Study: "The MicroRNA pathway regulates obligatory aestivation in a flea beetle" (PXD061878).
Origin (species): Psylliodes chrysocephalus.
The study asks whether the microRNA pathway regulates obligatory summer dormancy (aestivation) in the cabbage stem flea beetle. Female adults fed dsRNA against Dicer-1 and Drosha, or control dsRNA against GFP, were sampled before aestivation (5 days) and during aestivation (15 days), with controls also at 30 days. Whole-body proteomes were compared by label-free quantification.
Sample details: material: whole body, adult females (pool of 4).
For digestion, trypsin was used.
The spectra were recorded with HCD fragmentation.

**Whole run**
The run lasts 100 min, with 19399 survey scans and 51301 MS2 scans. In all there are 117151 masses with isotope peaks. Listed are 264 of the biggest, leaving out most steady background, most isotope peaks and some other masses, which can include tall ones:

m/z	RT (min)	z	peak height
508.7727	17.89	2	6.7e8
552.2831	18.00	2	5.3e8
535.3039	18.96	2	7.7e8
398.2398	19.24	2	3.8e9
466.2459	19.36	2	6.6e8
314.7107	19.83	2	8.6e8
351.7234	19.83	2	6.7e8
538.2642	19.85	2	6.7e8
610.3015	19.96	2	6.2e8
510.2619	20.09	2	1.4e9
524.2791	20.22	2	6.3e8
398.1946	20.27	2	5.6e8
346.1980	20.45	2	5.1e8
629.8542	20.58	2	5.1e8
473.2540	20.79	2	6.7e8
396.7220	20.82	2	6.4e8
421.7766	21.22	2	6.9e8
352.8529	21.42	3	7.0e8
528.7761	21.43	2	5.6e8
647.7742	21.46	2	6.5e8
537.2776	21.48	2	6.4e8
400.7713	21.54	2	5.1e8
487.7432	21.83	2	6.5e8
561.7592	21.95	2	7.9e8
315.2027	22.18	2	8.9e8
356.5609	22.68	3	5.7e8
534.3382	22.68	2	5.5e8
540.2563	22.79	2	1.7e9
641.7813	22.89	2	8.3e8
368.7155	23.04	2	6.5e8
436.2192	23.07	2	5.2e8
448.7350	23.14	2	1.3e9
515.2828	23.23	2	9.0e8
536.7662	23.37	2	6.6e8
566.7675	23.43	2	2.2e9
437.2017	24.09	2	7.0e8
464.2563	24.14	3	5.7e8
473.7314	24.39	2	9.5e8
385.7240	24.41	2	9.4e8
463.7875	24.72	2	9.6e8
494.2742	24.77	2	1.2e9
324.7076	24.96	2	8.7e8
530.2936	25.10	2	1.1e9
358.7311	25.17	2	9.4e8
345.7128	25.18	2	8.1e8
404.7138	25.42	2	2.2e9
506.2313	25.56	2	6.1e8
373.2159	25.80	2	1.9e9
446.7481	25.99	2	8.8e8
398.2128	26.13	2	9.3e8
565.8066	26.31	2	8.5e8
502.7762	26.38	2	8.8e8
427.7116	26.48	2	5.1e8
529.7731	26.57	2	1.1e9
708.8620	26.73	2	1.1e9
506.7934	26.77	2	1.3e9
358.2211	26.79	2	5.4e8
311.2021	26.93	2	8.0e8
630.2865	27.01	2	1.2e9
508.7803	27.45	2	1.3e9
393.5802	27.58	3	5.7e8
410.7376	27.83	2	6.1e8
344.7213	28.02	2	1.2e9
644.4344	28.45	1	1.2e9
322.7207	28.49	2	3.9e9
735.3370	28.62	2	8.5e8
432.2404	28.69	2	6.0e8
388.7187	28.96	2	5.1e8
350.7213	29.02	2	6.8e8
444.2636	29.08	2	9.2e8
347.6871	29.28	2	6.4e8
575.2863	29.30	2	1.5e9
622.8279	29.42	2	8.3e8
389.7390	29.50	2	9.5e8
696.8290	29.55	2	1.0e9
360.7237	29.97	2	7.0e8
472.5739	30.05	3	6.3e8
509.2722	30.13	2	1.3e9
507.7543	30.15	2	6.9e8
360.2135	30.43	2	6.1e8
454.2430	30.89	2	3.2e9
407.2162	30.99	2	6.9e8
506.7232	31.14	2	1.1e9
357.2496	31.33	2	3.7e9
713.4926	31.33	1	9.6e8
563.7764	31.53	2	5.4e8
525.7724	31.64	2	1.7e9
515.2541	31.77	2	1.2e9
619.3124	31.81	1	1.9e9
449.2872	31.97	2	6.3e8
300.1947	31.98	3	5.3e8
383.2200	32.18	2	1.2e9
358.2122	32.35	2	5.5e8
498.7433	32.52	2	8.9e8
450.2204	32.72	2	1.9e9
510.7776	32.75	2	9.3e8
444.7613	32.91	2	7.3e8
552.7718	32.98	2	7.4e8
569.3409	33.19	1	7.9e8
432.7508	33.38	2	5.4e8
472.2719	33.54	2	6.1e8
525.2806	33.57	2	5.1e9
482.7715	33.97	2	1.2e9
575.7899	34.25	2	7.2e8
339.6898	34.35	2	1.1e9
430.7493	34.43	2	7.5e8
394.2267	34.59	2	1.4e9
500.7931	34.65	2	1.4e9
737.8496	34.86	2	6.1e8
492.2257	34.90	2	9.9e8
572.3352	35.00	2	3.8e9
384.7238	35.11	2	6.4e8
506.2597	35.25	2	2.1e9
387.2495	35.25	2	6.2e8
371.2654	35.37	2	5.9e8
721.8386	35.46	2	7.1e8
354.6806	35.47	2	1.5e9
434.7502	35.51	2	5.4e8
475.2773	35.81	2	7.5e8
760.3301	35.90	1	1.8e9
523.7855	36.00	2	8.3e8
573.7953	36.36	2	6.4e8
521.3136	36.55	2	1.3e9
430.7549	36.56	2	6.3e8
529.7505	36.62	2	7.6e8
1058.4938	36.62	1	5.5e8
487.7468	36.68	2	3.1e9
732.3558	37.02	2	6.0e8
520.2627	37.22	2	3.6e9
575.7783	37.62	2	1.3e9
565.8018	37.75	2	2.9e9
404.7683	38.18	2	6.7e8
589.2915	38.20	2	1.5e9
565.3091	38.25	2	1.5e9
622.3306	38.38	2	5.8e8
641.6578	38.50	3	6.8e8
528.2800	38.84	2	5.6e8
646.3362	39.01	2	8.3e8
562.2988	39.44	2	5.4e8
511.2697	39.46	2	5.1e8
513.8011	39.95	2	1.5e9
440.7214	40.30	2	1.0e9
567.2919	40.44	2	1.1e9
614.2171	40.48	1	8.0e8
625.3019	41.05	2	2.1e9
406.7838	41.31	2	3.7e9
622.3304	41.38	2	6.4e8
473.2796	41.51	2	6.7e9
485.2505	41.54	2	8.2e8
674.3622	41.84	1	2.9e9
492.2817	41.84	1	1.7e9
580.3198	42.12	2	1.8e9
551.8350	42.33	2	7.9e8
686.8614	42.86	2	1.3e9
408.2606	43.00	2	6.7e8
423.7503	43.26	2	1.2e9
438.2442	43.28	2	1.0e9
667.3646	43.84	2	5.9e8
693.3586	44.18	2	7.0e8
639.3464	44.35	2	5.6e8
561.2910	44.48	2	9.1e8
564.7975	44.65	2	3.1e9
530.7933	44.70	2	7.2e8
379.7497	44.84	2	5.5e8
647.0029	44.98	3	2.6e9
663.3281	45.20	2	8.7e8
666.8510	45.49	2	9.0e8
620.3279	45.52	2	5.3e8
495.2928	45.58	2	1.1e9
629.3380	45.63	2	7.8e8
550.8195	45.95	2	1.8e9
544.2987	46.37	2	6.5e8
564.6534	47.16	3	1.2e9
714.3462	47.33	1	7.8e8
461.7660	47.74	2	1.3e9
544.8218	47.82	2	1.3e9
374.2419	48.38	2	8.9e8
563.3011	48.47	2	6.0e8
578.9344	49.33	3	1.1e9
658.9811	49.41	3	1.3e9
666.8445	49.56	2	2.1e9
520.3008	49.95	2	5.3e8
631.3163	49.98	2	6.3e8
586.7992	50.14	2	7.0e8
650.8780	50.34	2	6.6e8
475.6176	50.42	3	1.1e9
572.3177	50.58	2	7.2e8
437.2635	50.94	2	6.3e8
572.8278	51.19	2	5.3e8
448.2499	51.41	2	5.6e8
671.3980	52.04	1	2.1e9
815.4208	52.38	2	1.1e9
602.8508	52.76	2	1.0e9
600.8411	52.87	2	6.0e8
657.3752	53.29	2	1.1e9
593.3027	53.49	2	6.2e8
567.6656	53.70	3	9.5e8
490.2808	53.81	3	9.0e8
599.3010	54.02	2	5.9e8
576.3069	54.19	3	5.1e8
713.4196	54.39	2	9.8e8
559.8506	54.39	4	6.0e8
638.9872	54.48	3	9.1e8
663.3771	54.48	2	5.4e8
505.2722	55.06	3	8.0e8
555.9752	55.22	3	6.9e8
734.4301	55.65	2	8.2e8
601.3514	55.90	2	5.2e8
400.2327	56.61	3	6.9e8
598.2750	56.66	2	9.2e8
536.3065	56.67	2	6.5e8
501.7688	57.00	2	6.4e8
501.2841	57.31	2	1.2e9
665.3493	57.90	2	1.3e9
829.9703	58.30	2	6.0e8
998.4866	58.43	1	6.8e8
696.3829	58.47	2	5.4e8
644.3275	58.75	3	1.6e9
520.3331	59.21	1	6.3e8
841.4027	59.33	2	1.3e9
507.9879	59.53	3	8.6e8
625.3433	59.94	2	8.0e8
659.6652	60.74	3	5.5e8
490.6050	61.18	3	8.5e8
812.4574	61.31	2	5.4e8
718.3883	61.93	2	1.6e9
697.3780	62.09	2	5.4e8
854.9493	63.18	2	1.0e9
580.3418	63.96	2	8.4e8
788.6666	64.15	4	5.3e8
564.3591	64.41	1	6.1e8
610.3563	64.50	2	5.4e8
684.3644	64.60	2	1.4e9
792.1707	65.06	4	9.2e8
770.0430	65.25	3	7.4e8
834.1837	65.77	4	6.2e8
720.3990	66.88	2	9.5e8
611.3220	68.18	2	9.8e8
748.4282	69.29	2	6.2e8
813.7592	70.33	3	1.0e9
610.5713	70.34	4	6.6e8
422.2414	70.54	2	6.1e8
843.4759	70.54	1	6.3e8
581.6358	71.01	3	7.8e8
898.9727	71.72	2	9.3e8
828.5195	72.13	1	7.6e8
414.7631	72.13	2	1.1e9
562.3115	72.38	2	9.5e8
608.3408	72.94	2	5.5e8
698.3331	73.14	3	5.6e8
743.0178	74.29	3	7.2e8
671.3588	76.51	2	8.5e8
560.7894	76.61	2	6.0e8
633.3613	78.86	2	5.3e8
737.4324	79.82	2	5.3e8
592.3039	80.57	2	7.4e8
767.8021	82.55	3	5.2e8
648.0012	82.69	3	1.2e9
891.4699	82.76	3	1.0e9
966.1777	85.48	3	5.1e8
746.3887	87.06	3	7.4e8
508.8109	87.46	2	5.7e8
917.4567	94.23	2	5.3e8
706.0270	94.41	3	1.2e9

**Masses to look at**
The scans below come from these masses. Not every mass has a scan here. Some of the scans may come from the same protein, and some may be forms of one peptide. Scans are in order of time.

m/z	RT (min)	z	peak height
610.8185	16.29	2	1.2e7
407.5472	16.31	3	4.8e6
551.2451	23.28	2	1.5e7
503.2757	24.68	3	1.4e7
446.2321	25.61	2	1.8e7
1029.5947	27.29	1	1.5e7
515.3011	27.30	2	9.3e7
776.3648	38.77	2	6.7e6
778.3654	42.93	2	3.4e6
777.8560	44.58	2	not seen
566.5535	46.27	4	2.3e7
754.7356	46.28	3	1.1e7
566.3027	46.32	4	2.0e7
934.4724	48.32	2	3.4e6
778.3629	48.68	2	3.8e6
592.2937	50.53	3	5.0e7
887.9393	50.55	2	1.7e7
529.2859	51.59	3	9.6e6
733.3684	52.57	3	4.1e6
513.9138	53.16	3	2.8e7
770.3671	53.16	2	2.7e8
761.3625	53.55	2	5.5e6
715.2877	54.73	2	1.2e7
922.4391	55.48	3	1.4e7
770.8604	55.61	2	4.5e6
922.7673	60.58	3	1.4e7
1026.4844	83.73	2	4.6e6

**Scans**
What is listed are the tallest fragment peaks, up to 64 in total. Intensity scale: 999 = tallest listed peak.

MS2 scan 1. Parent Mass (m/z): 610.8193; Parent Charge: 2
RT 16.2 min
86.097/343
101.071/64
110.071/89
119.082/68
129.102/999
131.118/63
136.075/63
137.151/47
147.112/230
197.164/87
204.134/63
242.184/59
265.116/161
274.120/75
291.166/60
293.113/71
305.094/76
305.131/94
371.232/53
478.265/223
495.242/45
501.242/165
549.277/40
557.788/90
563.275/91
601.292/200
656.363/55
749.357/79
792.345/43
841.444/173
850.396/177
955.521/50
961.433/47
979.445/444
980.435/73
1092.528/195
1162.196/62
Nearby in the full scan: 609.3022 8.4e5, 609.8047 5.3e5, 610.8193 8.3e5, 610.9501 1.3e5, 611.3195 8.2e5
Possible sequences:
1. KIETWGSQSGK [confident]
Protein: Peptidyl-prolyl cis-trans isomerase (PSYICH_LOCUS8913, A0A9P0D042)
Fragment matches: {"immonium L/I": 86.097, "immonium Q": 101.071, "y1-H2O": 129.102, "y1": 147.112, "y2": 204.134, "b2": 242.184, "y3": 291.166, "b3": 371.232, "y6": 563.275, "y7": 749.357, "y8": 850.396, "y9-H2O": 961.433, "y9": 979.445, "y10": 1092.528}

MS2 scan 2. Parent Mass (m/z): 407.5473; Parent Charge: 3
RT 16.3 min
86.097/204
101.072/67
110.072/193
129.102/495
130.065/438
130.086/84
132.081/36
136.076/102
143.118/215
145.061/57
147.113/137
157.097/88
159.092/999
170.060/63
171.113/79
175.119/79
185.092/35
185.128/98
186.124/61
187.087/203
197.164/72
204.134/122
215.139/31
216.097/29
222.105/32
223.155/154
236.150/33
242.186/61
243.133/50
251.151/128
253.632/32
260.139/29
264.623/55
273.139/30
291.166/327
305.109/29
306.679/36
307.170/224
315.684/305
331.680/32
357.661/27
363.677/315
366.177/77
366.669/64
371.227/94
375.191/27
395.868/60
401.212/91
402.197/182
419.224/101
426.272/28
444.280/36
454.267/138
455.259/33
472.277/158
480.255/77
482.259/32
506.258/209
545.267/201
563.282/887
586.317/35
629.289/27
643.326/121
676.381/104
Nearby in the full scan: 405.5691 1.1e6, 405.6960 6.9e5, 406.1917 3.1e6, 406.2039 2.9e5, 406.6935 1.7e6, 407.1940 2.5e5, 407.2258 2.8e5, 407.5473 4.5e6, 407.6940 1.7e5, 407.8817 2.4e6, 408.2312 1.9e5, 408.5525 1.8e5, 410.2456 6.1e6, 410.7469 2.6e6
The same neutral mass as scan 1, in a different charge state and at about the same time. Shared peaks include scan 1's b2, b3, y1, y2, y3 and y6.
Possible sequences:
1. KIETWGSQSGK [confident]
Protein: Peptidyl-prolyl cis-trans isomerase (PSYICH_LOCUS8913, A0A9P0D042)
Fragment matches: {"immonium L/I": 86.097, "immonium Q": 101.072, "y1-H2O": 129.102, "y1-NH3": 130.086, "int(GS)": 145.061, "y1": 147.113, "immonium W": 159.092, "y2-H2O": 186.124, "y2": 204.134, "int(IE-CO)": 215.139, "int(SQ)": 216.097, "b2": 242.186, "int(IE)": 243.133, "y5²⁺": 253.632, "y6-H2O²⁺": 273.139, "y3": 291.166, "y7-H2O²⁺": 366.177, "y7-NH3²⁺": 366.669, "b3": 371.227, "y4-H2O": 401.212, "y4-NH3": 402.197, "y4": 419.224, "a4": 444.280, "b4-H2O": 454.267, "b4": 472.277, "y5": 506.258, "y6-H2O": 545.267, "y6": 563.282}

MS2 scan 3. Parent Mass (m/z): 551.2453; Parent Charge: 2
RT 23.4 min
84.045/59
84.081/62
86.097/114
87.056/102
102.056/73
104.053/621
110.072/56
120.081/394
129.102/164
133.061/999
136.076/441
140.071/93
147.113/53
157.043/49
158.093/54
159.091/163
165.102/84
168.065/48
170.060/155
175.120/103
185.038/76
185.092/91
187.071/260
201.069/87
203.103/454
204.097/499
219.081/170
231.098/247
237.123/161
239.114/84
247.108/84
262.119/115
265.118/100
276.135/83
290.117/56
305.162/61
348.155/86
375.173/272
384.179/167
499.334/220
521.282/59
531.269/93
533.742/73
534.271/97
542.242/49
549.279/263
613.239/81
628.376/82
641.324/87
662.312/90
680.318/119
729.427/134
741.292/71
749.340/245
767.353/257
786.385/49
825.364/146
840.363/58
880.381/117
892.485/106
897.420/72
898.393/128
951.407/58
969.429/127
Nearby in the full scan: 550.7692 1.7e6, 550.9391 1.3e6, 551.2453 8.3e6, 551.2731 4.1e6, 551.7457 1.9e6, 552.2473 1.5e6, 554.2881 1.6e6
Possible sequences:
1. HTGPGVMSMAN [confident]
Protein: Peptidyl-prolyl cis-trans isomerase (PSYICH_LOCUS8913, A0A9P0D042)
Fragment matches: {"immonium N": 87.056, "immonium M": 104.053, "immonium H": 110.072, "y1": 133.061, "y2-NH3": 187.071, "int(MS-H2O)": 201.069, "y2": 204.097, "int(MS)": 219.081, "b2": 239.114, "int(SMA)": 290.117, "b4-H2O": 375.173, "b8²⁺": 384.179, "a6": 521.282, "b6-H2O": 531.269, "precursor-H2O²⁺": 542.242, "b6": 549.279, "b7-H2O": 662.312, "b7": 680.318, "b8-H2O": 749.340, "b8": 767.353, "b9-H2O": 880.381, "b9": 898.393, "b10": 969.429}

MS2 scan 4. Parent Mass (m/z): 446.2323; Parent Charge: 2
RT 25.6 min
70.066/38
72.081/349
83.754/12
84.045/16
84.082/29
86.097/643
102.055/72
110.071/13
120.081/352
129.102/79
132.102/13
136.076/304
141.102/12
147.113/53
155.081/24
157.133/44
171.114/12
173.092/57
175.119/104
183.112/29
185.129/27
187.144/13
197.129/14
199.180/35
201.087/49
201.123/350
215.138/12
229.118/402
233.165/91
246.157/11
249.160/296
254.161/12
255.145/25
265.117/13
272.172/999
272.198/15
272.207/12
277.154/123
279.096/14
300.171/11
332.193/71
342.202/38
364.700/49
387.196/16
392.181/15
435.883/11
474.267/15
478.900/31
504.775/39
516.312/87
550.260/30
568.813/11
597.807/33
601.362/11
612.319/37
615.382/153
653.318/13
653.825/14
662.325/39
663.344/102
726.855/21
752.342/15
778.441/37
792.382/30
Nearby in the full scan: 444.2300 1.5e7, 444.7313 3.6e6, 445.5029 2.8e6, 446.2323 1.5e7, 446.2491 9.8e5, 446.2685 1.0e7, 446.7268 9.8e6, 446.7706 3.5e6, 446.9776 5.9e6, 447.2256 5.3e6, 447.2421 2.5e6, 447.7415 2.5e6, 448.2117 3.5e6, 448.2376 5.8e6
Possible sequences:
1. VELYDPR [confident]
Protein: GOLD domain-containing protein (PSYICH_LOCUS6329, A0A9P0CWM2)
Fragment matches: {"immonium P": 70.066, "immonium V": 72.081, "immonium E-H2O": 84.045, "immonium L/I": 86.097, "immonium E": 102.055, "immonium Y": 136.076, "y1": 175.119, "a2": 201.123, "b2": 229.118, "int(LY-CO)": 249.160, "y2-H2O": 254.161, "y2-NH3": 255.145, "y2": 272.172, "int(LY)": 277.154, "int(YD)": 279.096, "b3": 342.202, "y3": 387.196, "int(LYD)": 392.181, "y4": 550.260, "y5": 663.344, "y6": 792.382}

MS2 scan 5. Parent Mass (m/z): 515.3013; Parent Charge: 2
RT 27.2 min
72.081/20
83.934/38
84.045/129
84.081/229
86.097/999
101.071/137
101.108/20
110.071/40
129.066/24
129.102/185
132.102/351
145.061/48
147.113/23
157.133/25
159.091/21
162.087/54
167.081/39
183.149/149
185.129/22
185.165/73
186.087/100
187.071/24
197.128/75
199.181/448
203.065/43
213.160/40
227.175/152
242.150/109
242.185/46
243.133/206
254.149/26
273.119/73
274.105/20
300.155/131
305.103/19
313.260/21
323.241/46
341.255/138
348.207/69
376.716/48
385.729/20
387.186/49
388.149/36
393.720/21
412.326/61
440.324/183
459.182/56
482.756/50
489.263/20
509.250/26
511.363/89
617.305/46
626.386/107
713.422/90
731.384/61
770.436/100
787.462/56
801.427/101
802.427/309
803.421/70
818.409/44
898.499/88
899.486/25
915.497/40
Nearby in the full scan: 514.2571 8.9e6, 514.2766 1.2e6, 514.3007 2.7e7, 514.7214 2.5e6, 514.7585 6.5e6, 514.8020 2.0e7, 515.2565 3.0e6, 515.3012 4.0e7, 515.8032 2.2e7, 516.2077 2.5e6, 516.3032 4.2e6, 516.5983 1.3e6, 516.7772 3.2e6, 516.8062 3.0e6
Possible sequences:
1. KIVVADSGQL [confident]
Protein: Peptidyl-prolyl cis-trans isomerase (PSYICH_LOCUS8913, A0A9P0D042)
Fragment matches: {"immonium V": 72.081, "immonium Q-NH3": 84.045, "immonium K-NH3": 84.081, "immonium L/I": 86.097, "immonium Q": 101.071, "a1": 101.108, "y1": 132.102, "int(SG)": 145.061, "int(IV-CO)": 185.165, "int(GQ)": 186.087, "int(AD)": 187.071, "int(DS)": 203.065, "int(IV)": 213.160, "y2-H2O": 242.150, "b2": 242.185, "y2-NH3": 243.133, "int(SGQ)": 273.119, "int(ADS)": 274.105, "y3-NH3": 300.155, "a3": 313.260, "b3-H2O": 323.241, "b3": 341.255, "b7-H2O²⁺": 348.207, "b8-H2O²⁺": 376.716, "b8²⁺": 385.729, "y4-NH3": 387.186, "int(DSGQ)": 388.149, "a4": 412.326, "b4": 440.324, "b5": 511.363, "b6": 626.386, "b7": 713.422, "b8": 770.436, "b9": 898.499}

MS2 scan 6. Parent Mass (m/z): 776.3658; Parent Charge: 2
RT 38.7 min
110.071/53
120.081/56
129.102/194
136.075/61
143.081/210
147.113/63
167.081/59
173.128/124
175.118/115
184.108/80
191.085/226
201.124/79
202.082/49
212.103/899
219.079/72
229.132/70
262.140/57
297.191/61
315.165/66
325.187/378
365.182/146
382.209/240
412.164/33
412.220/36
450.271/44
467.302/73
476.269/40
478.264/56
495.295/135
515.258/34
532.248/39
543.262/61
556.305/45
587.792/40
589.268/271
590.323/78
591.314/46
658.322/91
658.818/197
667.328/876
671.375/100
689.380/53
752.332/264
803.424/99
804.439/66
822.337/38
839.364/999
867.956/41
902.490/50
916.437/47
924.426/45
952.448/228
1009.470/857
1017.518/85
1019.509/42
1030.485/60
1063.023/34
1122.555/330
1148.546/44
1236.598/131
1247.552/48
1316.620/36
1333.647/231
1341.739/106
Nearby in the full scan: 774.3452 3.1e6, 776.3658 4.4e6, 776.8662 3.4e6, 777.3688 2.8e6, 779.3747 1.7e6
Possible sequences:
1. SMPNLGISYGNNER [confident]
Protein: Guanine nucleotide-binding protein G(O) subunit alpha (PSYICH_LOCUS7928, A0A9P0GDS0)
Fragment matches: {"immonium Y": 136.075, "int(IS-CO)": 173.128, "y1": 175.118, "int(PN-CO)": 184.108, "a2": 191.085, "int(IS)": 201.124, "int(PN)": 212.103, "b2": 219.079, "int(PNL)": 325.187, "int(PNLG)": 382.209, "b4-H2O": 412.164, "int(PNLGI)": 495.295, "y4": 532.248, "b5": 543.262, "y5": 589.268, "y12-H2O²⁺": 658.322, "y12-NH3²⁺": 658.818, "y12²⁺": 667.328, "y6": 752.332, "y7-NH3": 822.337, "y7": 839.364, "y8": 952.448, "y9": 1009.470, "y10": 1122.555, "y11": 1236.598, "y12-NH3": 1316.620, "y12": 1333.647}
Likely also present: KVEVDETNNM[+15.9949]MDVNVNTLDK [z=3] - y1 147.113, y2 262.140, y4 476.269, y6 689.380, y7 803.424, y8 902.490, y9 1017.518

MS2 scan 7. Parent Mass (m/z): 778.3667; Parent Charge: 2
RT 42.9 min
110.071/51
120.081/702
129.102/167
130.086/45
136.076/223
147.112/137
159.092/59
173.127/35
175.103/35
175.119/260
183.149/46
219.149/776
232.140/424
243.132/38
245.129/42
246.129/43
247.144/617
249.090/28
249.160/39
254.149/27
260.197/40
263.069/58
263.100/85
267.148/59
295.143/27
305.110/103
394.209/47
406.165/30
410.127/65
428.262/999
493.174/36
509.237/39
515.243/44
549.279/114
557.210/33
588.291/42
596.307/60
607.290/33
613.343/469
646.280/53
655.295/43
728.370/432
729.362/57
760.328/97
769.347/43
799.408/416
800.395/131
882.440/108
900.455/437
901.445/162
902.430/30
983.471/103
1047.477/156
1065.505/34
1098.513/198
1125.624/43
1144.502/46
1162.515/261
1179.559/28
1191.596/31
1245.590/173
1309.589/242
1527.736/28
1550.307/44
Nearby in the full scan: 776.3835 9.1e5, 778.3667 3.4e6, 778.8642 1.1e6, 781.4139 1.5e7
Possible sequences:
1. VFFDM[+15.9949]TADGQPVGR [confident]
Protein: Peptidyl-prolyl cis-trans isomerase (PSYICH_LOCUS8913, A0A9P0D042)
Fragment matches: {"immonium F": 120.081, "y1": 175.119, "a2": 219.149, "y2": 232.140, "b2": 247.144, "int(M[+15.9949]T)": 249.090, "int(PVG)": 254.149, "int(DM[+15.9949])": 263.069, "int(FD)": 263.100, "int(FF-CO)": 267.148, "int(FF)": 295.143, "b3": 394.209, "y4": 428.262, "b4": 509.237, "y10-H2O²⁺": 515.243, "int(FFDM[+15.9949])": 557.210, "y6": 613.343, "y12²⁺": 655.295, "y7": 728.370, "y8": 799.408, "y9-H2O": 882.440, "y9": 900.455, "y10": 1047.477, "y11-CH4SO": 1098.513, "y11-H2O": 1144.502, "y11": 1162.515, "y12-CH4SO": 1245.590, "y12": 1309.589}

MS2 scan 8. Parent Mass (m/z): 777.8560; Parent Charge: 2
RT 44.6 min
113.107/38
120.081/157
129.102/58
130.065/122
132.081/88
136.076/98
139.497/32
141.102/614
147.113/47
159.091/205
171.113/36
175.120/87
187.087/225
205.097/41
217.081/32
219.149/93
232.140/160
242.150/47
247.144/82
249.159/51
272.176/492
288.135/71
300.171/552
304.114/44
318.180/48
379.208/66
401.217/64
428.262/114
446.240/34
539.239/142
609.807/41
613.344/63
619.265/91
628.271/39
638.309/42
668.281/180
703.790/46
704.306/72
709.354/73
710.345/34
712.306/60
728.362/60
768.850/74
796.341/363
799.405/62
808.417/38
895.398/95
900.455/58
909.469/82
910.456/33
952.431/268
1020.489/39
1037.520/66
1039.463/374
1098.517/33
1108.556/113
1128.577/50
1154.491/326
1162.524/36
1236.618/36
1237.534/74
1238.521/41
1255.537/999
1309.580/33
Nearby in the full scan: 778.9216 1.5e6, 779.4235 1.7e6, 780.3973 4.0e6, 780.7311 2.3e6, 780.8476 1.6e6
Possible sequences:
1. LWTDSGVQEC[+57.0215]FGR [confident]
Protein: Guanine nucleotide-binding protein G(O) subunit alpha (PSYICH_LOCUS7928, A0A9P0GDS0)
Fragment matches: {"immonium F": 120.081, "immonium W": 159.091, "y1": 175.120, "int(TD)": 217.081, "y2": 232.140, "a2": 272.176, "int(WT)": 288.135, "b2": 300.171, "int(TDS)": 304.114, "y3": 379.208, "b3": 401.217, "y4": 539.239, "y11-H2O²⁺": 619.265, "y11²⁺": 628.271, "y5": 668.281, "y12-H2O²⁺": 712.306, "precursor-H2O²⁺": 768.850, "y6": 796.341, "y8": 952.431, "y9": 1039.463, "y10": 1154.491, "y11-H2O": 1237.534, "y11-NH3": 1238.521, "y11": 1255.537}
Likely also present: FGIQAQTVATNFEK [z=2] - y1 147.113, b2 205.097, b3 318.180, b4 446.240, y5 638.309, y6 709.354, y7 808.417, y8 909.469, y9 1037.520, y10 1108.556, y11 1236.618

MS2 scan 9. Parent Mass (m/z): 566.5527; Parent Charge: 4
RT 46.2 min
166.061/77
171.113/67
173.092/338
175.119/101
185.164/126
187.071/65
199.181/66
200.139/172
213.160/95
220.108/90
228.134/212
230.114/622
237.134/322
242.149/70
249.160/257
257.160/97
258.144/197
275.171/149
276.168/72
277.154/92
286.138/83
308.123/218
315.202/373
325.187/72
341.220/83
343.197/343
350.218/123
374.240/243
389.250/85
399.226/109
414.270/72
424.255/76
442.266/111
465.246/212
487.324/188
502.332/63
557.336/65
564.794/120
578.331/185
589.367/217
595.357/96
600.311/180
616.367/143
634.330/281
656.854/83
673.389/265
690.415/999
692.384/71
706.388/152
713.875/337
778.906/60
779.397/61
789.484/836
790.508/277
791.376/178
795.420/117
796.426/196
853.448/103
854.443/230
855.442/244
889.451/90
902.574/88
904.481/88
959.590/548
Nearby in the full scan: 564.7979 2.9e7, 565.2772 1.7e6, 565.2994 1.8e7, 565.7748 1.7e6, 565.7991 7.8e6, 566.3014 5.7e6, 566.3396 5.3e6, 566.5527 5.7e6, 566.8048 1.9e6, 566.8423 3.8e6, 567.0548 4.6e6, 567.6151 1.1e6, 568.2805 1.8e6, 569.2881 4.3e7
Possible sequences:
1. VHLDIQVGEHAINYGEIVQK via the M+1 peak [confident]
Protein: GOLD domain-containing protein (PSYICH_LOCUS6329, A0A9P0CWM2)
Fragment matches: {"b2": 237.134, "y2-H2O": 257.160, "y2-NH3": 258.144, "y2": 275.171, "int(VGE)": 286.138, "int(IQV)": 341.220, "b3": 350.218, "y3": 374.240, "int(GEIV)": 399.226, "b4": 465.246, "y4": 487.324, "b10²⁺": 564.794, "b5": 578.331, "b11²⁺": 600.311, "y5": 616.367, "b12²⁺": 656.854, "y6": 673.389, "b6": 706.388, "b13²⁺": 713.875, "y14²⁺": 778.906}

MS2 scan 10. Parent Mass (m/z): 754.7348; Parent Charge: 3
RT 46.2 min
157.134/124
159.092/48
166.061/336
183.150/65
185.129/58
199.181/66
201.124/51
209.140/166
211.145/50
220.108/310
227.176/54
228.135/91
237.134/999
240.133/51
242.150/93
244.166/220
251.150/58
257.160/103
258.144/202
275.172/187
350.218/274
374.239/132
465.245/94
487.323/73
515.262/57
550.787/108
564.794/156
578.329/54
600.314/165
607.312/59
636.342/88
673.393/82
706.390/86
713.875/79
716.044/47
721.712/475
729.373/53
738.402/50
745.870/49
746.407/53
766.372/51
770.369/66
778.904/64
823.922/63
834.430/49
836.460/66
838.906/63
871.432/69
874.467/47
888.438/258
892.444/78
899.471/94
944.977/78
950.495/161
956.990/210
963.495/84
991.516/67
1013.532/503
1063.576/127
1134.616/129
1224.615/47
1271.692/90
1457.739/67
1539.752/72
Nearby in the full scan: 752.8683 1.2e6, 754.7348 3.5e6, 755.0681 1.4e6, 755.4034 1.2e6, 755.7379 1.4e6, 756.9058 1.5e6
Possible sequences:
1. VHLDIQVGEHAINYGEIVQK [confident]
Protein: GOLD domain-containing protein (PSYICH_LOCUS6329, A0A9P0CWM2)
Fragment matches: {"int(AI-CO)": 157.134, "int(AI)": 185.129, "a2": 209.140, "int(QV)": 228.135, "b2": 237.134, "int(IQ)": 242.150, "y4²⁺": 244.166, "int(HL)": 251.150, "y2-H2O": 257.160, "y2-NH3": 258.144, "y2": 275.172, "b3": 350.218, "y3": 374.239, "b4": 465.245, "y4": 487.323, "b10²⁺": 564.794, "b5": 578.329, "b11²⁺": 600.314, "y11²⁺": 636.342, "y6": 673.393, "b6": 706.390, "b13²⁺": 713.875, "y19³⁺": 721.712, "y13²⁺": 729.373, "y14²⁺": 778.904, "b15²⁺": 823.922, "y15-NH3²⁺": 834.430, "y7": 836.460, "b16²⁺": 888.438, "y16²⁺": 899.471, "b17²⁺": 944.977, "y8": 950.495, "y17²⁺": 956.990, "b9": 991.516, "y18²⁺": 1013.532, "y9": 1063.576, "y10": 1134.616, "y13": 1457.739}

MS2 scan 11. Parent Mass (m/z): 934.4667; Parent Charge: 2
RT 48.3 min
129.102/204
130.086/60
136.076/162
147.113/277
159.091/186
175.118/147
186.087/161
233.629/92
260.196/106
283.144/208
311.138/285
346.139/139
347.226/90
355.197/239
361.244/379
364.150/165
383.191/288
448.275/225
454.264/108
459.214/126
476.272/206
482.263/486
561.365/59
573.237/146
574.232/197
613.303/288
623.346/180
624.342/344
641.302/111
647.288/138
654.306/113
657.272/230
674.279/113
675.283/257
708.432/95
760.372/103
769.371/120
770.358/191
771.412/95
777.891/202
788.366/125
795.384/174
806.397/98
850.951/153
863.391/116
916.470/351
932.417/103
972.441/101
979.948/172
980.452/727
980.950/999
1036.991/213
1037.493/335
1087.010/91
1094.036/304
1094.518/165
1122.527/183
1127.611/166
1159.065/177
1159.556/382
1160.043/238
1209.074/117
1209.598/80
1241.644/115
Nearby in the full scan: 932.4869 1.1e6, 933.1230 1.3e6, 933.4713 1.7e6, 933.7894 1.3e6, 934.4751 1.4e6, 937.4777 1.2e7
Possible sequences:
1. ANAGPDTNGSQFFITTVK [fairly confident]
Protein: Peptidyl-prolyl cis-trans isomerase (PSYICH_LOCUS8913, A0A9P0D042)
Fragment matches: {"y1-H2O": 129.102, "y1-NH3": 130.086, "y1": 147.113, "b2": 186.087, "y3": 347.226, "y4": 448.275, "y5": 561.365, "y6": 708.432, "y14-NH3²⁺": 769.371, "y14²⁺": 777.891, "y15²⁺": 806.397, "y10": 1127.611, "y11": 1241.644}

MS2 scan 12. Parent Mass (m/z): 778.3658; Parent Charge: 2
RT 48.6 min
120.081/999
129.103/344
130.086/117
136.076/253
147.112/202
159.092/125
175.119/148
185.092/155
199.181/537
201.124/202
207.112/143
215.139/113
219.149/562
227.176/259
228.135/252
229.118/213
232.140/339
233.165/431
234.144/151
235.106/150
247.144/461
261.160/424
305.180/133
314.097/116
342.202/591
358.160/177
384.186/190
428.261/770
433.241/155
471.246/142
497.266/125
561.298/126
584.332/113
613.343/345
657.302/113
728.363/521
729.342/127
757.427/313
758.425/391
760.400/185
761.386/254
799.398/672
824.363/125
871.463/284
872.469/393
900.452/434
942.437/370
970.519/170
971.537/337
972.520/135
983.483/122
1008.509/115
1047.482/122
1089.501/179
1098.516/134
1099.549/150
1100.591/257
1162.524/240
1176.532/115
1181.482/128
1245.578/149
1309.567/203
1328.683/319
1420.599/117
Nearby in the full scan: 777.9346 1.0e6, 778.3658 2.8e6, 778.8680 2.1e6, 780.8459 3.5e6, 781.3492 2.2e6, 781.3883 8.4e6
Same precursor as scan 7, but 6 min later. Shared peaks include that scan's y4, y6, y7, y8, y9, y10, y11 and y12.
Possible sequences:
1. VFFDM[+15.9949]TADGQPVGR [confident]
Protein: Peptidyl-prolyl cis-trans isomerase (PSYICH_LOCUS8913, A0A9P0D042)
Fragment matches: {"immonium F": 120.081, "y1": 175.119, "a2": 219.149, "y2": 232.140, "b2": 247.144, "y4": 428.261, "y6": 613.343, "y7": 728.363, "y8": 799.398, "y9": 900.452, "y10-CH4SO": 983.483, "y10": 1047.482, "y11-CH4SO": 1098.516, "y11": 1162.524, "y12-CH4SO": 1245.578, "y12": 1309.567}

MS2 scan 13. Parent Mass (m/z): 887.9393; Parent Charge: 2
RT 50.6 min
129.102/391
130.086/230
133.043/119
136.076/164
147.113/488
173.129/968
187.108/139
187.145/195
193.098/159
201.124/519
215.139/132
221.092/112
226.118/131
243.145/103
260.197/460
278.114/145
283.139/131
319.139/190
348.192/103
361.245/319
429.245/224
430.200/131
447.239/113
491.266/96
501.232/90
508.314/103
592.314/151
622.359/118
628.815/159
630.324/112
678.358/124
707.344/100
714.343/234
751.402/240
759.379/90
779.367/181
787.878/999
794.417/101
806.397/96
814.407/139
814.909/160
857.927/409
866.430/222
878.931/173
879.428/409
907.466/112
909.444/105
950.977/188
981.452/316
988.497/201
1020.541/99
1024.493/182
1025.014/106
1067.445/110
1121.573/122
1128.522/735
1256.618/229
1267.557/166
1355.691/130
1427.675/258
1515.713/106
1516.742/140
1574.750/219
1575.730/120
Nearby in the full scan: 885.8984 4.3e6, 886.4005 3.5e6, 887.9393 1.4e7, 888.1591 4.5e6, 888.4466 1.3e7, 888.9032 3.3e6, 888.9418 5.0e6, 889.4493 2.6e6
Possible sequences:
1. SIFGNKFDDENFTLK [confident]
Protein: Peptidyl-prolyl cis-trans isomerase (PSYICH_LOCUS8913, A0A9P0D042)
Fragment matches: {"y1-H2O": 129.102, "y1-NH3": 130.086, "y1": 147.113, "a2": 173.129, "int(TL-CO)": 187.145, "b2": 201.124, "int(TL)": 215.139, "int(NK)": 243.145, "y2": 260.197, "int(FGN)": 319.139, "b3": 348.192, "y3": 361.245, "int(FGNK)": 447.239, "y4": 508.314, "y5": 622.359, "y10²⁺": 628.815, "b6-NH3": 630.324, "y12²⁺": 714.343, "y6": 751.402, "y13-NH3²⁺": 779.367, "y13²⁺": 787.878, "b7": 794.417, "y7": 866.430, "precursor-H2O²⁺": 878.931, "precursor-NH3²⁺": 879.428, "b8": 909.444, "y8": 981.452, "y9": 1128.522, "y10": 1256.618, "b11": 1267.557, "y12": 1427.675, "y13": 1574.750}

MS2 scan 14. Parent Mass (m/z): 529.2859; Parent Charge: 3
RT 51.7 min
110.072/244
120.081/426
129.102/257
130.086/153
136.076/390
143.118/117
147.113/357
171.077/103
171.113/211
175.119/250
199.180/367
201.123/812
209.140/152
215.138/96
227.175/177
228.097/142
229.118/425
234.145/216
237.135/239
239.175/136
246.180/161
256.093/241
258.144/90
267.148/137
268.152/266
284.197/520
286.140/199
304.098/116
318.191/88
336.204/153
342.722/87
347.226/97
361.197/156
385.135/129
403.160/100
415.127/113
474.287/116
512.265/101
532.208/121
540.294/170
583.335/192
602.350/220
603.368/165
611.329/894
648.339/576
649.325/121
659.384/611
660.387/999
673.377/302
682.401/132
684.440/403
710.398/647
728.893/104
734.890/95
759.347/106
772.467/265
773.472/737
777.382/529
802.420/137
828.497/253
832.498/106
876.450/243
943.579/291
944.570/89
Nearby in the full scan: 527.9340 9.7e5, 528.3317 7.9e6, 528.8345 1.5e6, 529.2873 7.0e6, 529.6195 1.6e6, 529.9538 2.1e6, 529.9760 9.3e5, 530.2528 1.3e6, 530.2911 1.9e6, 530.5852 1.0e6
Possible sequences:
1. HVVFGAVVEGMDVVK [confident]
Protein: Peptidyl-prolyl cis-trans isomerase (PSYICH_LOCUS8913, A0A9P0D042)
Fragment matches: {"immonium H": 110.072, "immonium F": 120.081, "y1-H2O": 129.102, "y1-NH3": 130.086, "y1": 147.113, "a2": 209.140, "b2": 237.135, "y2": 246.180, "int(VEG)": 286.140, "int(GMD)": 304.098, "b3-H2O": 318.191, "b3": 336.204, "b5": 540.294, "a6": 583.335, "b6": 611.329, "y6": 648.339, "a7": 682.401, "b7": 710.398, "y7": 777.382, "y8": 876.450}

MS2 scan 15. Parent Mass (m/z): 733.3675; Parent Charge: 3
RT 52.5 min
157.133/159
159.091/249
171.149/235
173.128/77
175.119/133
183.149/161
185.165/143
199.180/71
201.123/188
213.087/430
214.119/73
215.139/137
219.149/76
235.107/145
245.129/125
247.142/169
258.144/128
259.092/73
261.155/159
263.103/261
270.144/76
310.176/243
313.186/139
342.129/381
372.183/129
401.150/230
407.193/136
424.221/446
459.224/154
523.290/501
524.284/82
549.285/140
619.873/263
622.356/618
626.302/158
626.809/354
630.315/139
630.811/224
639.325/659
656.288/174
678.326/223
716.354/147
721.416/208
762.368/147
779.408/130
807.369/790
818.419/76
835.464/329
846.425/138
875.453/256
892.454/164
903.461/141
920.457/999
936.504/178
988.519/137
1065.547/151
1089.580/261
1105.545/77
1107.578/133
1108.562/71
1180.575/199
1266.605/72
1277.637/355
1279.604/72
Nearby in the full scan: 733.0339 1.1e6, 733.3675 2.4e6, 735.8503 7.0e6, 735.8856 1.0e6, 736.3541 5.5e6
Possible sequences:
1. KC[+57.0215]FIEEIPDETNVVVNYK via the M+1 peak [confident]
Protein: GOLD domain-containing protein (PSYICH_LOCUS6329, A0A9P0CWM2)
Fragment matches: {"int(PD)": 213.087, "int(NV)": 214.119, "int(EE)": 259.092, "y2": 310.176, "int(NVV)": 313.186, "int(PDE)": 342.129, "y3-NH3": 407.193, "y3": 424.221, "y4": 523.290, "y9-H2O²⁺": 524.284, "b4": 549.285, "y5": 622.356, "y11-H2O²⁺": 630.315, "y11-NH3²⁺": 630.811, "y11²⁺": 639.325, "int(PDETNV)": 656.288, "b5": 678.326, "y6": 721.416, "b6": 807.369, "y7": 835.464, "a7": 892.454, "b7": 920.457, "y8": 936.504, "y9": 1065.547, "y10": 1180.575, "y11": 1277.637}

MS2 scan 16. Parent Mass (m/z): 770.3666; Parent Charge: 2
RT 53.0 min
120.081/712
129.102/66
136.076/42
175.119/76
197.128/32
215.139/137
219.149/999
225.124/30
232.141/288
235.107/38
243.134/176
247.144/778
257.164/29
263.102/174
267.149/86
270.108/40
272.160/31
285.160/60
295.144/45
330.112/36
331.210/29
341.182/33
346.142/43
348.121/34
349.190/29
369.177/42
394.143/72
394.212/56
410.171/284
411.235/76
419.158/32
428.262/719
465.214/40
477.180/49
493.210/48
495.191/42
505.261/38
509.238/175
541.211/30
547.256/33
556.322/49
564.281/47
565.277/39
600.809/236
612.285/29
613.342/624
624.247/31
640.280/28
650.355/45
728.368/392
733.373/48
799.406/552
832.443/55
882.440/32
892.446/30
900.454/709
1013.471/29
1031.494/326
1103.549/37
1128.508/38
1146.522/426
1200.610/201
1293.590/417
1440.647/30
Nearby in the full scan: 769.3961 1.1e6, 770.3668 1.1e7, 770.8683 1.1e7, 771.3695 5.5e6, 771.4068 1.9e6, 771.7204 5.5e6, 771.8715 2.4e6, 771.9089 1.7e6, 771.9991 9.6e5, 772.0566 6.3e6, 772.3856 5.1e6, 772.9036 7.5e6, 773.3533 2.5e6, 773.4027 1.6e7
Against scan 12, this peptide measures about 16.00 Da lighter. Recurring here: scan 12's b2, y1, y2, y4, y6, y7, y8 and y9. Moved by the same mass: scan 12's y10 to 1031.494, y11 to 1146.522, y12 to 1293.590.
Possible sequences:
1. VFFDMTADGQPVGR [confident]
Protein: Peptidyl-prolyl cis-trans isomerase (PSYICH_LOCUS8913, A0A9P0D042)
Fragment matches: {"immonium F": 120.081, "y1": 175.119, "int(PV)": 197.128, "a2": 219.149, "y2": 232.141, "int(FD-CO)": 235.107, "b2": 247.144, "int(FD)": 263.102, "int(FF-CO)": 267.149, "int(FF)": 295.144, "int(DMT-H2O)": 330.112, "y3": 331.210, "int(DMT)": 348.121, "int(FDM)": 394.143, "b3": 394.212, "int(FFD)": 410.171, "y4-NH3": 411.235, "int(DMTA)": 419.158, "y4": 428.262, "int(FDMT)": 495.191, "b4": 509.238, "int(FFDM)": 541.211, "y5": 556.322, "a5": 612.285, "y6": 613.342, "b5": 640.280, "y7": 728.368, "y8": 799.406, "y9-H2O": 882.440, "y9": 900.454, "y10": 1031.494, "y11-H2O": 1128.508, "y11": 1146.522, "y12": 1293.590, "y13": 1440.647}

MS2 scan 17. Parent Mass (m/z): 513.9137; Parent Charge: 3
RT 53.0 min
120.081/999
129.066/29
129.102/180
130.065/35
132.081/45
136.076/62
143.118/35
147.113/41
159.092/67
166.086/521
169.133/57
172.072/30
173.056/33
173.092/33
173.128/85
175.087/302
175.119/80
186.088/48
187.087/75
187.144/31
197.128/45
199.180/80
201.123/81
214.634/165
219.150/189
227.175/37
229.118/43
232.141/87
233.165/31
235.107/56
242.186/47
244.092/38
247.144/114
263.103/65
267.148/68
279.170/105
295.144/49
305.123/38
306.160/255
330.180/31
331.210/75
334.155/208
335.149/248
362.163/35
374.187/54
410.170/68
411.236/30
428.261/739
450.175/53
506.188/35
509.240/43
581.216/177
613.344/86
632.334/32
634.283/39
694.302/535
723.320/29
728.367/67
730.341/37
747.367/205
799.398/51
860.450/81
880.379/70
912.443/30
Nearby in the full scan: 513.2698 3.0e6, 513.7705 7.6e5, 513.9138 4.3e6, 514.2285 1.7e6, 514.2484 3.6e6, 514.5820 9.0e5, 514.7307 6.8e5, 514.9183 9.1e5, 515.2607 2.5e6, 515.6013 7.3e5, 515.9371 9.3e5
The same neutral mass as scan 16, in a different charge state and at about the same time. Shared peaks include scan 16's b2, b4, y1, y2, y3, y4, y6 and y7.
Possible sequences:
1. VFFDMTADGQPVGR [confident]
Protein: Peptidyl-prolyl cis-trans isomerase (PSYICH_LOCUS8913, A0A9P0D042)
Fragment matches: {"immonium F": 120.081, "y1": 175.119, "y4²⁺": 214.634, "a2": 219.150, "y2": 232.141, "int(ADG)": 244.092, "b2": 247.144, "y3": 331.210, "int(FFD)": 410.170, "y4-NH3": 411.236, "y4": 428.261, "b4": 509.240, "y6": 613.344, "b6-H2O": 723.320, "y7": 728.367}
Likely also present: FWLMDC[+57.0215]R [z=2] - b2 334.155, y2 335.149, y3 450.175, y4 581.216, y5 694.302, y6 880.379

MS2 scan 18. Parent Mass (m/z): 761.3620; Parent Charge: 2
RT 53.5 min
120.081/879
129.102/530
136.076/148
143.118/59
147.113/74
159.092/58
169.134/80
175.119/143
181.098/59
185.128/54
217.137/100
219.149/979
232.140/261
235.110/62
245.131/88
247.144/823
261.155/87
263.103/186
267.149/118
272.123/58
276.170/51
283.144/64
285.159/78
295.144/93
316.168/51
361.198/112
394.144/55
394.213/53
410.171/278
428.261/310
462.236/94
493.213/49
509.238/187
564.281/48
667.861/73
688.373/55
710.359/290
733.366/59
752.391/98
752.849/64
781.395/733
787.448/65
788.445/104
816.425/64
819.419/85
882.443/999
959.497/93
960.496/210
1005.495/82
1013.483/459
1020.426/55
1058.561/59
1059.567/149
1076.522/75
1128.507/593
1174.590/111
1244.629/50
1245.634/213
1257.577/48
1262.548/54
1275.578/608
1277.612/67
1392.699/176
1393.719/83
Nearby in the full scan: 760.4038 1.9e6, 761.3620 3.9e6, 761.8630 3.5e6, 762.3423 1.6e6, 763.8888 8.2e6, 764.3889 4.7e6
Against scan 16, the neutral mass is about 18.01 Da lighter. Recurring here: scan 16's b2, b3, b4, y1, y2 and y4. Shifted by that mass: that scan's y7 to 710.359, y8 to 781.395, y9 to 882.443, y10 to 1013.483, y11 to 1128.507.
Possible sequences:
1. VFFDMTAD[-18.0106]GQPVGR [fairly confident]
Protein: Peptidyl-prolyl cis-trans isomerase (PSYICH_LOCUS8913, A0A9P0D042)
Fragment matches: {"immonium F": 120.081, "y1": 175.119, "a2": 219.149, "y2": 232.140, "int(FD-CO)": 235.110, "b2": 247.144, "int(FD)": 263.103, "int(FF-CO)": 267.149, "int(FF)": 295.144, "int(FDM)": 394.144, "b3": 394.213, "int(FFD)": 410.171, "y4": 428.261, "b4": 509.238, "y7": 710.359, "precursor-NH3²⁺": 752.849, "y8": 781.395, "y9": 882.443, "y10": 1013.483, "y11": 1128.507, "y12-H2O": 1257.577, "y12": 1275.578}

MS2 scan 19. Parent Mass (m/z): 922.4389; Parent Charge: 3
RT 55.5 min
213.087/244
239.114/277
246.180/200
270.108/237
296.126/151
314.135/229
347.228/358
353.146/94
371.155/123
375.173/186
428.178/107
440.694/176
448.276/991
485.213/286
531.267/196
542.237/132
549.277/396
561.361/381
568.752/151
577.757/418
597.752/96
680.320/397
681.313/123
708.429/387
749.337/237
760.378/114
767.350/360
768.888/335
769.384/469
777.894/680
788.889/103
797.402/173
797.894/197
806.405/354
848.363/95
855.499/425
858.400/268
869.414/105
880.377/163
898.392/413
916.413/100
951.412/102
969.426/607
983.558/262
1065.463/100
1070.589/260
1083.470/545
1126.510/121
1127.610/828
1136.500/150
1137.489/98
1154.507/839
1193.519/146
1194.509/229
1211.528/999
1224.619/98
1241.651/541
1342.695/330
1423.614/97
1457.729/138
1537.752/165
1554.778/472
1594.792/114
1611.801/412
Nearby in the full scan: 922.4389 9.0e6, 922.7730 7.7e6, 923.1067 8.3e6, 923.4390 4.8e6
Relative to scan 11, the neutral mass is about 897.38 Da heavier. The peaks in common include that scan's y3, y4, y5, y6, y10, y11, y14²⁺ and y15²⁺. Moved by the same mass: scan 11's b2 to 1083.470 (b11 here).
Possible sequences:
1. HTGPGVMSMANAGPDTNGSQFFITTVK [confident]
Protein: Peptidyl-prolyl cis-trans isomerase (PSYICH_LOCUS8913, A0A9P0D042)
Fragment matches: {"int(PD)": 213.087, "b2": 239.114, "y2": 246.180, "int(GPD)": 270.108, "int(PDT-H2O)": 296.126, "int(PDT)": 314.135, "y3": 347.228, "int(GPDT)": 371.155, "b4-H2O": 375.173, "int(PDTN)": 428.178, "b9-H2O²⁺": 440.694, "y4": 448.276, "b10²⁺": 485.213, "b6-H2O": 531.267, "b11²⁺": 542.237, "b6": 549.277, "y5": 561.361, "b12-H2O²⁺": 568.752, "b12²⁺": 577.757, "b13-NH3²⁺": 597.752, "b7": 680.320, "y6": 708.429, "b8-H2O": 749.337, "b8": 767.350, "y14-H2O²⁺": 768.888, "y14-NH3²⁺": 769.384, "y14²⁺": 777.894, "y15-H2O²⁺": 797.402, "y15-NH3²⁺": 797.894, "y15²⁺": 806.405, "b18²⁺": 848.363, "y7": 855.499, "b9-H2O": 880.377, "b9": 898.392, "b10-H2O": 951.412, "b10": 969.426, "y8": 983.558, "b11-H2O": 1065.463, "y9": 1070.589, "b11": 1083.470, "a12": 1126.510, "y10": 1127.610, "b12-H2O": 1136.500, "b12-NH3": 1137.489, "b12": 1154.507, "b13-H2O": 1193.519, "b13-NH3": 1194.509, "b13": 1211.528, "y11-NH3": 1224.619, "y11": 1241.651, "y12": 1342.695, "b15": 1423.614, "y13": 1457.729, "y14-NH3": 1537.752, "y14": 1554.778, "y15": 1611.801}

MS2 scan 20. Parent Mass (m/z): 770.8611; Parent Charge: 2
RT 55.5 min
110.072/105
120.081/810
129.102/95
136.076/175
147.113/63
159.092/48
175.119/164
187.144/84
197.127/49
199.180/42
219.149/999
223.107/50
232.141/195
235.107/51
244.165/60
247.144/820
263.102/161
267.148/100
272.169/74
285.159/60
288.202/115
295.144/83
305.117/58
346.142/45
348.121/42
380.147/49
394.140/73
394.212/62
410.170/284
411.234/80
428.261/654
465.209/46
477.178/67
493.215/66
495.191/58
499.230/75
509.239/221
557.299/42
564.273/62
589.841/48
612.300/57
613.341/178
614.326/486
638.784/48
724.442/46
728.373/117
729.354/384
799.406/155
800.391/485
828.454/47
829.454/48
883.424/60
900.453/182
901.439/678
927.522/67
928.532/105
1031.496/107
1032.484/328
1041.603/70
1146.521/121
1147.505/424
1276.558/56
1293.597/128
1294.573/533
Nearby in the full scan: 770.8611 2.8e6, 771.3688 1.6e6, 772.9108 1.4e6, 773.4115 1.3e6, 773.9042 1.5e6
Relative to scan 17, this peptide measures about 0.99 Da heavier. The peaks in common include scan 17's b2, b4, y1, y2 and y4. Moved by the same mass: scan 17's y6 to 614.326, y7 to 729.354.
Possible sequences:
1. VFFDMTADGQ[+0.9840]PVGR [confident]
Protein: Peptidyl-prolyl cis-trans isomerase (PSYICH_LOCUS8913, A0A9P0D042)
Fragment matches: {"immonium F": 120.081, "y1": 175.119, "int(PV)": 197.127, "a2": 219.149, "y2": 232.141, "int(FD-CO)": 235.107, "b2": 247.144, "int(FD)": 263.102, "int(FF-CO)": 267.148, "int(FF)": 295.144, "int(DMT)": 348.121, "int(FDM)": 394.140, "b3": 394.212, "int(FFD)": 410.170, "y4-NH3": 411.234, "y4": 428.261, "int(FDMT)": 495.191, "b4": 509.239, "y5": 557.299, "y6": 614.326, "y12-H2O²⁺": 638.784, "y7": 729.354, "y8": 800.391, "y9-H2O": 883.424, "y9": 901.439, "y10": 1032.484, "y11": 1147.505, "y12-H2O": 1276.558, "y12": 1294.573}

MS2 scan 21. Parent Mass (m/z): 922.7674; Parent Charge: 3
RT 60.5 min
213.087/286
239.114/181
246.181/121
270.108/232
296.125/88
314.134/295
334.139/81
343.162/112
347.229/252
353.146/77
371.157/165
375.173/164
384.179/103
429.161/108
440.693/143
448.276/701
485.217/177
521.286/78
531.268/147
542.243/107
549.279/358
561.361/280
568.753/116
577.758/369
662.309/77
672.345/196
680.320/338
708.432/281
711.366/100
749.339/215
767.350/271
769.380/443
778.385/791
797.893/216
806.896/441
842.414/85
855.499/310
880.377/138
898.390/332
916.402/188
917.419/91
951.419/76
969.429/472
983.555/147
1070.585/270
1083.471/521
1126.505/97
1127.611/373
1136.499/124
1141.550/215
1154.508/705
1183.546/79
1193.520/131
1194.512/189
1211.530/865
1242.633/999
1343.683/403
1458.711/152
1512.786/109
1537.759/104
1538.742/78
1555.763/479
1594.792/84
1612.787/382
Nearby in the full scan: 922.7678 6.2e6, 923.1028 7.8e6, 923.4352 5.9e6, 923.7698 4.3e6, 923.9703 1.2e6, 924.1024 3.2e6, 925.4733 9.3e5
Compared with scan 19, the neutral mass is about 0.99 Da heavier. Recurring here: scan 19's y3, y4, y5, y6, y7, y8, y9 and y10. Shifted by that mass, divided by the ion's charge: scan 19's y11 to 1242.633, y12 to 1343.683, y13 to 1458.711, y14 to 1555.763, y14²⁺ to 778.385.
Possible sequences:
1. HTGPGVMSMANAGPDTN[+0.9840]GSQFFITTVK [confident]
Protein: Peptidyl-prolyl cis-trans isomerase (PSYICH_LOCUS8913, A0A9P0D042)
Fragment matches: {"int(PD)": 213.087, "b2": 239.114, "y2": 246.181, "int(GPD)": 270.108, "int(PDT-H2O)": 296.125, "int(PDT)": 314.134, "y3": 347.229, "int(GPDT)": 371.157, "b8²⁺": 384.179, "int(PDTN[+0.9840])": 429.161, "b9-H2O²⁺": 440.693, "y4": 448.276, "b10²⁺": 485.217, "a6": 521.286, "b6-H2O": 531.268, "b11²⁺": 542.243, "b6": 549.279, "y5": 561.361, "b12-H2O²⁺": 568.753, "b12²⁺": 577.758, "b7-H2O": 662.309, "y12²⁺": 672.345, "b7": 680.320, "y6": 708.432, "b8-H2O": 749.339, "b8": 767.350, "y14-H2O²⁺": 769.380, "y14²⁺": 778.385, "y15-H2O²⁺": 797.893, "y15²⁺": 806.896, "y16²⁺": 842.414, "y7": 855.499, "b9-H2O": 880.377, "b9": 898.390, "b10-H2O": 951.419, "b10": 969.429, "y8": 983.555, "y9": 1070.585, "b11": 1083.471, "y10": 1127.611, "b12-H2O": 1136.499, "b12": 1154.508, "b13-H2O": 1193.520, "b13-NH3": 1194.512, "b13": 1211.530, "y11": 1242.633, "y12": 1343.683, "y13": 1458.711, "y14-H2O": 1537.759, "y14-NH3": 1538.742, "y14": 1555.763, "y15": 1612.787}

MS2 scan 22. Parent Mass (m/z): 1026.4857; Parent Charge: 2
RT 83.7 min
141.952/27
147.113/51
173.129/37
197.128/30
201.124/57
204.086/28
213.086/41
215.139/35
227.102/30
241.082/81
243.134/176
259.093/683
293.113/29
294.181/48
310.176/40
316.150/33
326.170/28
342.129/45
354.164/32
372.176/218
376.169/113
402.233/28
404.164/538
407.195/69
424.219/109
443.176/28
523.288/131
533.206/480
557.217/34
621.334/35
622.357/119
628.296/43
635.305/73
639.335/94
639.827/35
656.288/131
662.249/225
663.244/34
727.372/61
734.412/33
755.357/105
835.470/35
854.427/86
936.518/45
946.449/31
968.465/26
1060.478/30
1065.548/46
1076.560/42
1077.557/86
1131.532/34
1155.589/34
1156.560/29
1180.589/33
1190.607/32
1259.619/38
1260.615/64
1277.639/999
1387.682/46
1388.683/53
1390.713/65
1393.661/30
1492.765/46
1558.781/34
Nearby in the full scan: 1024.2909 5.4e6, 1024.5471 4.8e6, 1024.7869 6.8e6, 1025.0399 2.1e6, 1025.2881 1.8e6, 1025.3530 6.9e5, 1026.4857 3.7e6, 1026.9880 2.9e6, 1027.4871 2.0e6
Possible sequences:
1. C[+39.9949]FIEEIPDETNVVVNYK [leaning]
Protein: GOLD domain-containing protein (PSYICH_LOCUS6329, A0A9P0CWM2), if the peptide is right
Fragment matches: {"y1": 147.113, "int(PD)": 213.086, "int(IE-CO)": 215.139, "int(EE-H2O)": 241.082, "int(IE)": 243.134, "int(EE)": 259.093, "y2": 310.176, "int(IPD)": 326.170, "int(PDE)": 342.129, "int(IEE-H2O)": 354.164, "int(IEE)": 372.176, "a3": 376.169, "b3": 404.164, "y3-NH3": 407.195, "y3": 424.219, "int(PDET)": 443.176, "y4": 523.288, "b4": 533.206, "int(PDETN)": 557.217, "y5": 622.357, "int(PDETNV)": 656.288, "b5": 662.249, "y7": 835.470, "y8": 936.518, "y9": 1065.548, "y10": 1180.589, "y11-H2O": 1259.619, "y11-NH3": 1260.615, "y11": 1277.639, "y12": 1390.713}

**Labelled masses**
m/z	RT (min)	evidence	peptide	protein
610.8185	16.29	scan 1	KIETWGSQSGK	Peptidyl-prolyl cis-trans isomerase (A0A9P0D042)
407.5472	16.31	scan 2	KIETWGSQSGK	Peptidyl-prolyl cis-trans isomerase (A0A9P0D042)
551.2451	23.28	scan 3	HTGPGVMSMAN	Peptidyl-prolyl cis-trans isomerase (A0A9P0D042)
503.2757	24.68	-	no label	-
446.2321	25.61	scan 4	VELYDPR	GOLD domain-containing protein (A0A9P0CWM2)
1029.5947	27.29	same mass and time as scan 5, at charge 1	KIVVADSGQL	Peptidyl-prolyl cis-trans isomerase (A0A9P0D042)
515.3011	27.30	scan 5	KIVVADSGQL	Peptidyl-prolyl cis-trans isomerase (A0A9P0D042)
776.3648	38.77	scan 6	SMPNLGISYGNNER	Guanine nucleotide-binding protein G(O) subunit alpha (A0A9P0GDS0)
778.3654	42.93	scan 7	VFFDM[+15.9949]TADGQPVGR	Peptidyl-prolyl cis-trans isomerase (A0A9P0D042)
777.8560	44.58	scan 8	LWTDSGVQEC[+57.0215]FGR	Guanine nucleotide-binding protein G(O) subunit alpha (A0A9P0GDS0)
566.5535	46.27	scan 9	VHLDIQVGEHAINYGEIVQK via the M+1 peak	GOLD domain-containing protein (A0A9P0CWM2)
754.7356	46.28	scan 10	VHLDIQVGEHAINYGEIVQK	GOLD domain-containing protein (A0A9P0CWM2)
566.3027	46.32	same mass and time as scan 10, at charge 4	VHLDIQVGEHAINYGEIVQK	GOLD domain-containing protein (A0A9P0CWM2)
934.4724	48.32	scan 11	ANAGPDTNGSQFFITTVK	Peptidyl-prolyl cis-trans isomerase (A0A9P0D042)
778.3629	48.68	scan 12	VFFDM[+15.9949]TADGQPVGR	Peptidyl-prolyl cis-trans isomerase (A0A9P0D042)
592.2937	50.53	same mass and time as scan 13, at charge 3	SIFGNKFDDENFTLK	Peptidyl-prolyl cis-trans isomerase (A0A9P0D042)
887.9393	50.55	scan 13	SIFGNKFDDENFTLK	Peptidyl-prolyl cis-trans isomerase (A0A9P0D042)
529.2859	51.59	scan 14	HVVFGAVVEGMDVVK	Peptidyl-prolyl cis-trans isomerase (A0A9P0D042)
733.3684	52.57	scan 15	KC[+57.0215]FIEEIPDETNVVVNYK via the M+1 peak	GOLD domain-containing protein (A0A9P0CWM2)
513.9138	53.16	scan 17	VFFDMTADGQPVGR	Peptidyl-prolyl cis-trans isomerase (A0A9P0D042)
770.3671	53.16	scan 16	VFFDMTADGQPVGR	Peptidyl-prolyl cis-trans isomerase (A0A9P0D042)
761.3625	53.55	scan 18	VFFDMTAD[-18.0106]GQPVGR	Peptidyl-prolyl cis-trans isomerase (A0A9P0D042)
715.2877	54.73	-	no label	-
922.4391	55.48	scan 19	HTGPGVMSMANAGPDTNGSQFFITTVK	Peptidyl-prolyl cis-trans isomerase (A0A9P0D042)
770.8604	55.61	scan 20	VFFDMTADGQ[+0.9840]PVGR	Peptidyl-prolyl cis-trans isomerase (A0A9P0D042)
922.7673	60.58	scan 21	HTGPGVMSMANAGPDTN[+0.9840]GSQFFITTVK	Peptidyl-prolyl cis-trans isomerase (A0A9P0D042)
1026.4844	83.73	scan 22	C[+39.9949]FIEEIPDETNVVVNYK (uncertain)	GOLD domain-containing protein (A0A9P0CWM2), if the peptide is right

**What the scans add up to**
- Scans 1, 2, 3, 5, 7, 11, 12, 13, 14, 16, 17, 18, 19, 20 and 21: 8 peptides of Peptidyl-prolyl cis-trans isomerase (PSYICH_LOCUS8913, A0A9P0D042). These scans cover residues 47-60, 118-159, 167-192 and 196-205 of its 205 residues.
- Scans 4, 9, 10 and 15: 3 peptides of GOLD domain-containing protein (PSYICH_LOCUS6329, A0A9P0CWM2). These scans cover residues 33-57 and 122-141 of its 218 residues. Scan 22 may belong here too.
- Scans 6 and 8: 2 peptides of Guanine nucleotide-binding protein G(O) subunit alpha (PSYICH_LOCUS7928, A0A9P0GDS0). These scans cover residues 87-100 and 131-143 of its 354 residues.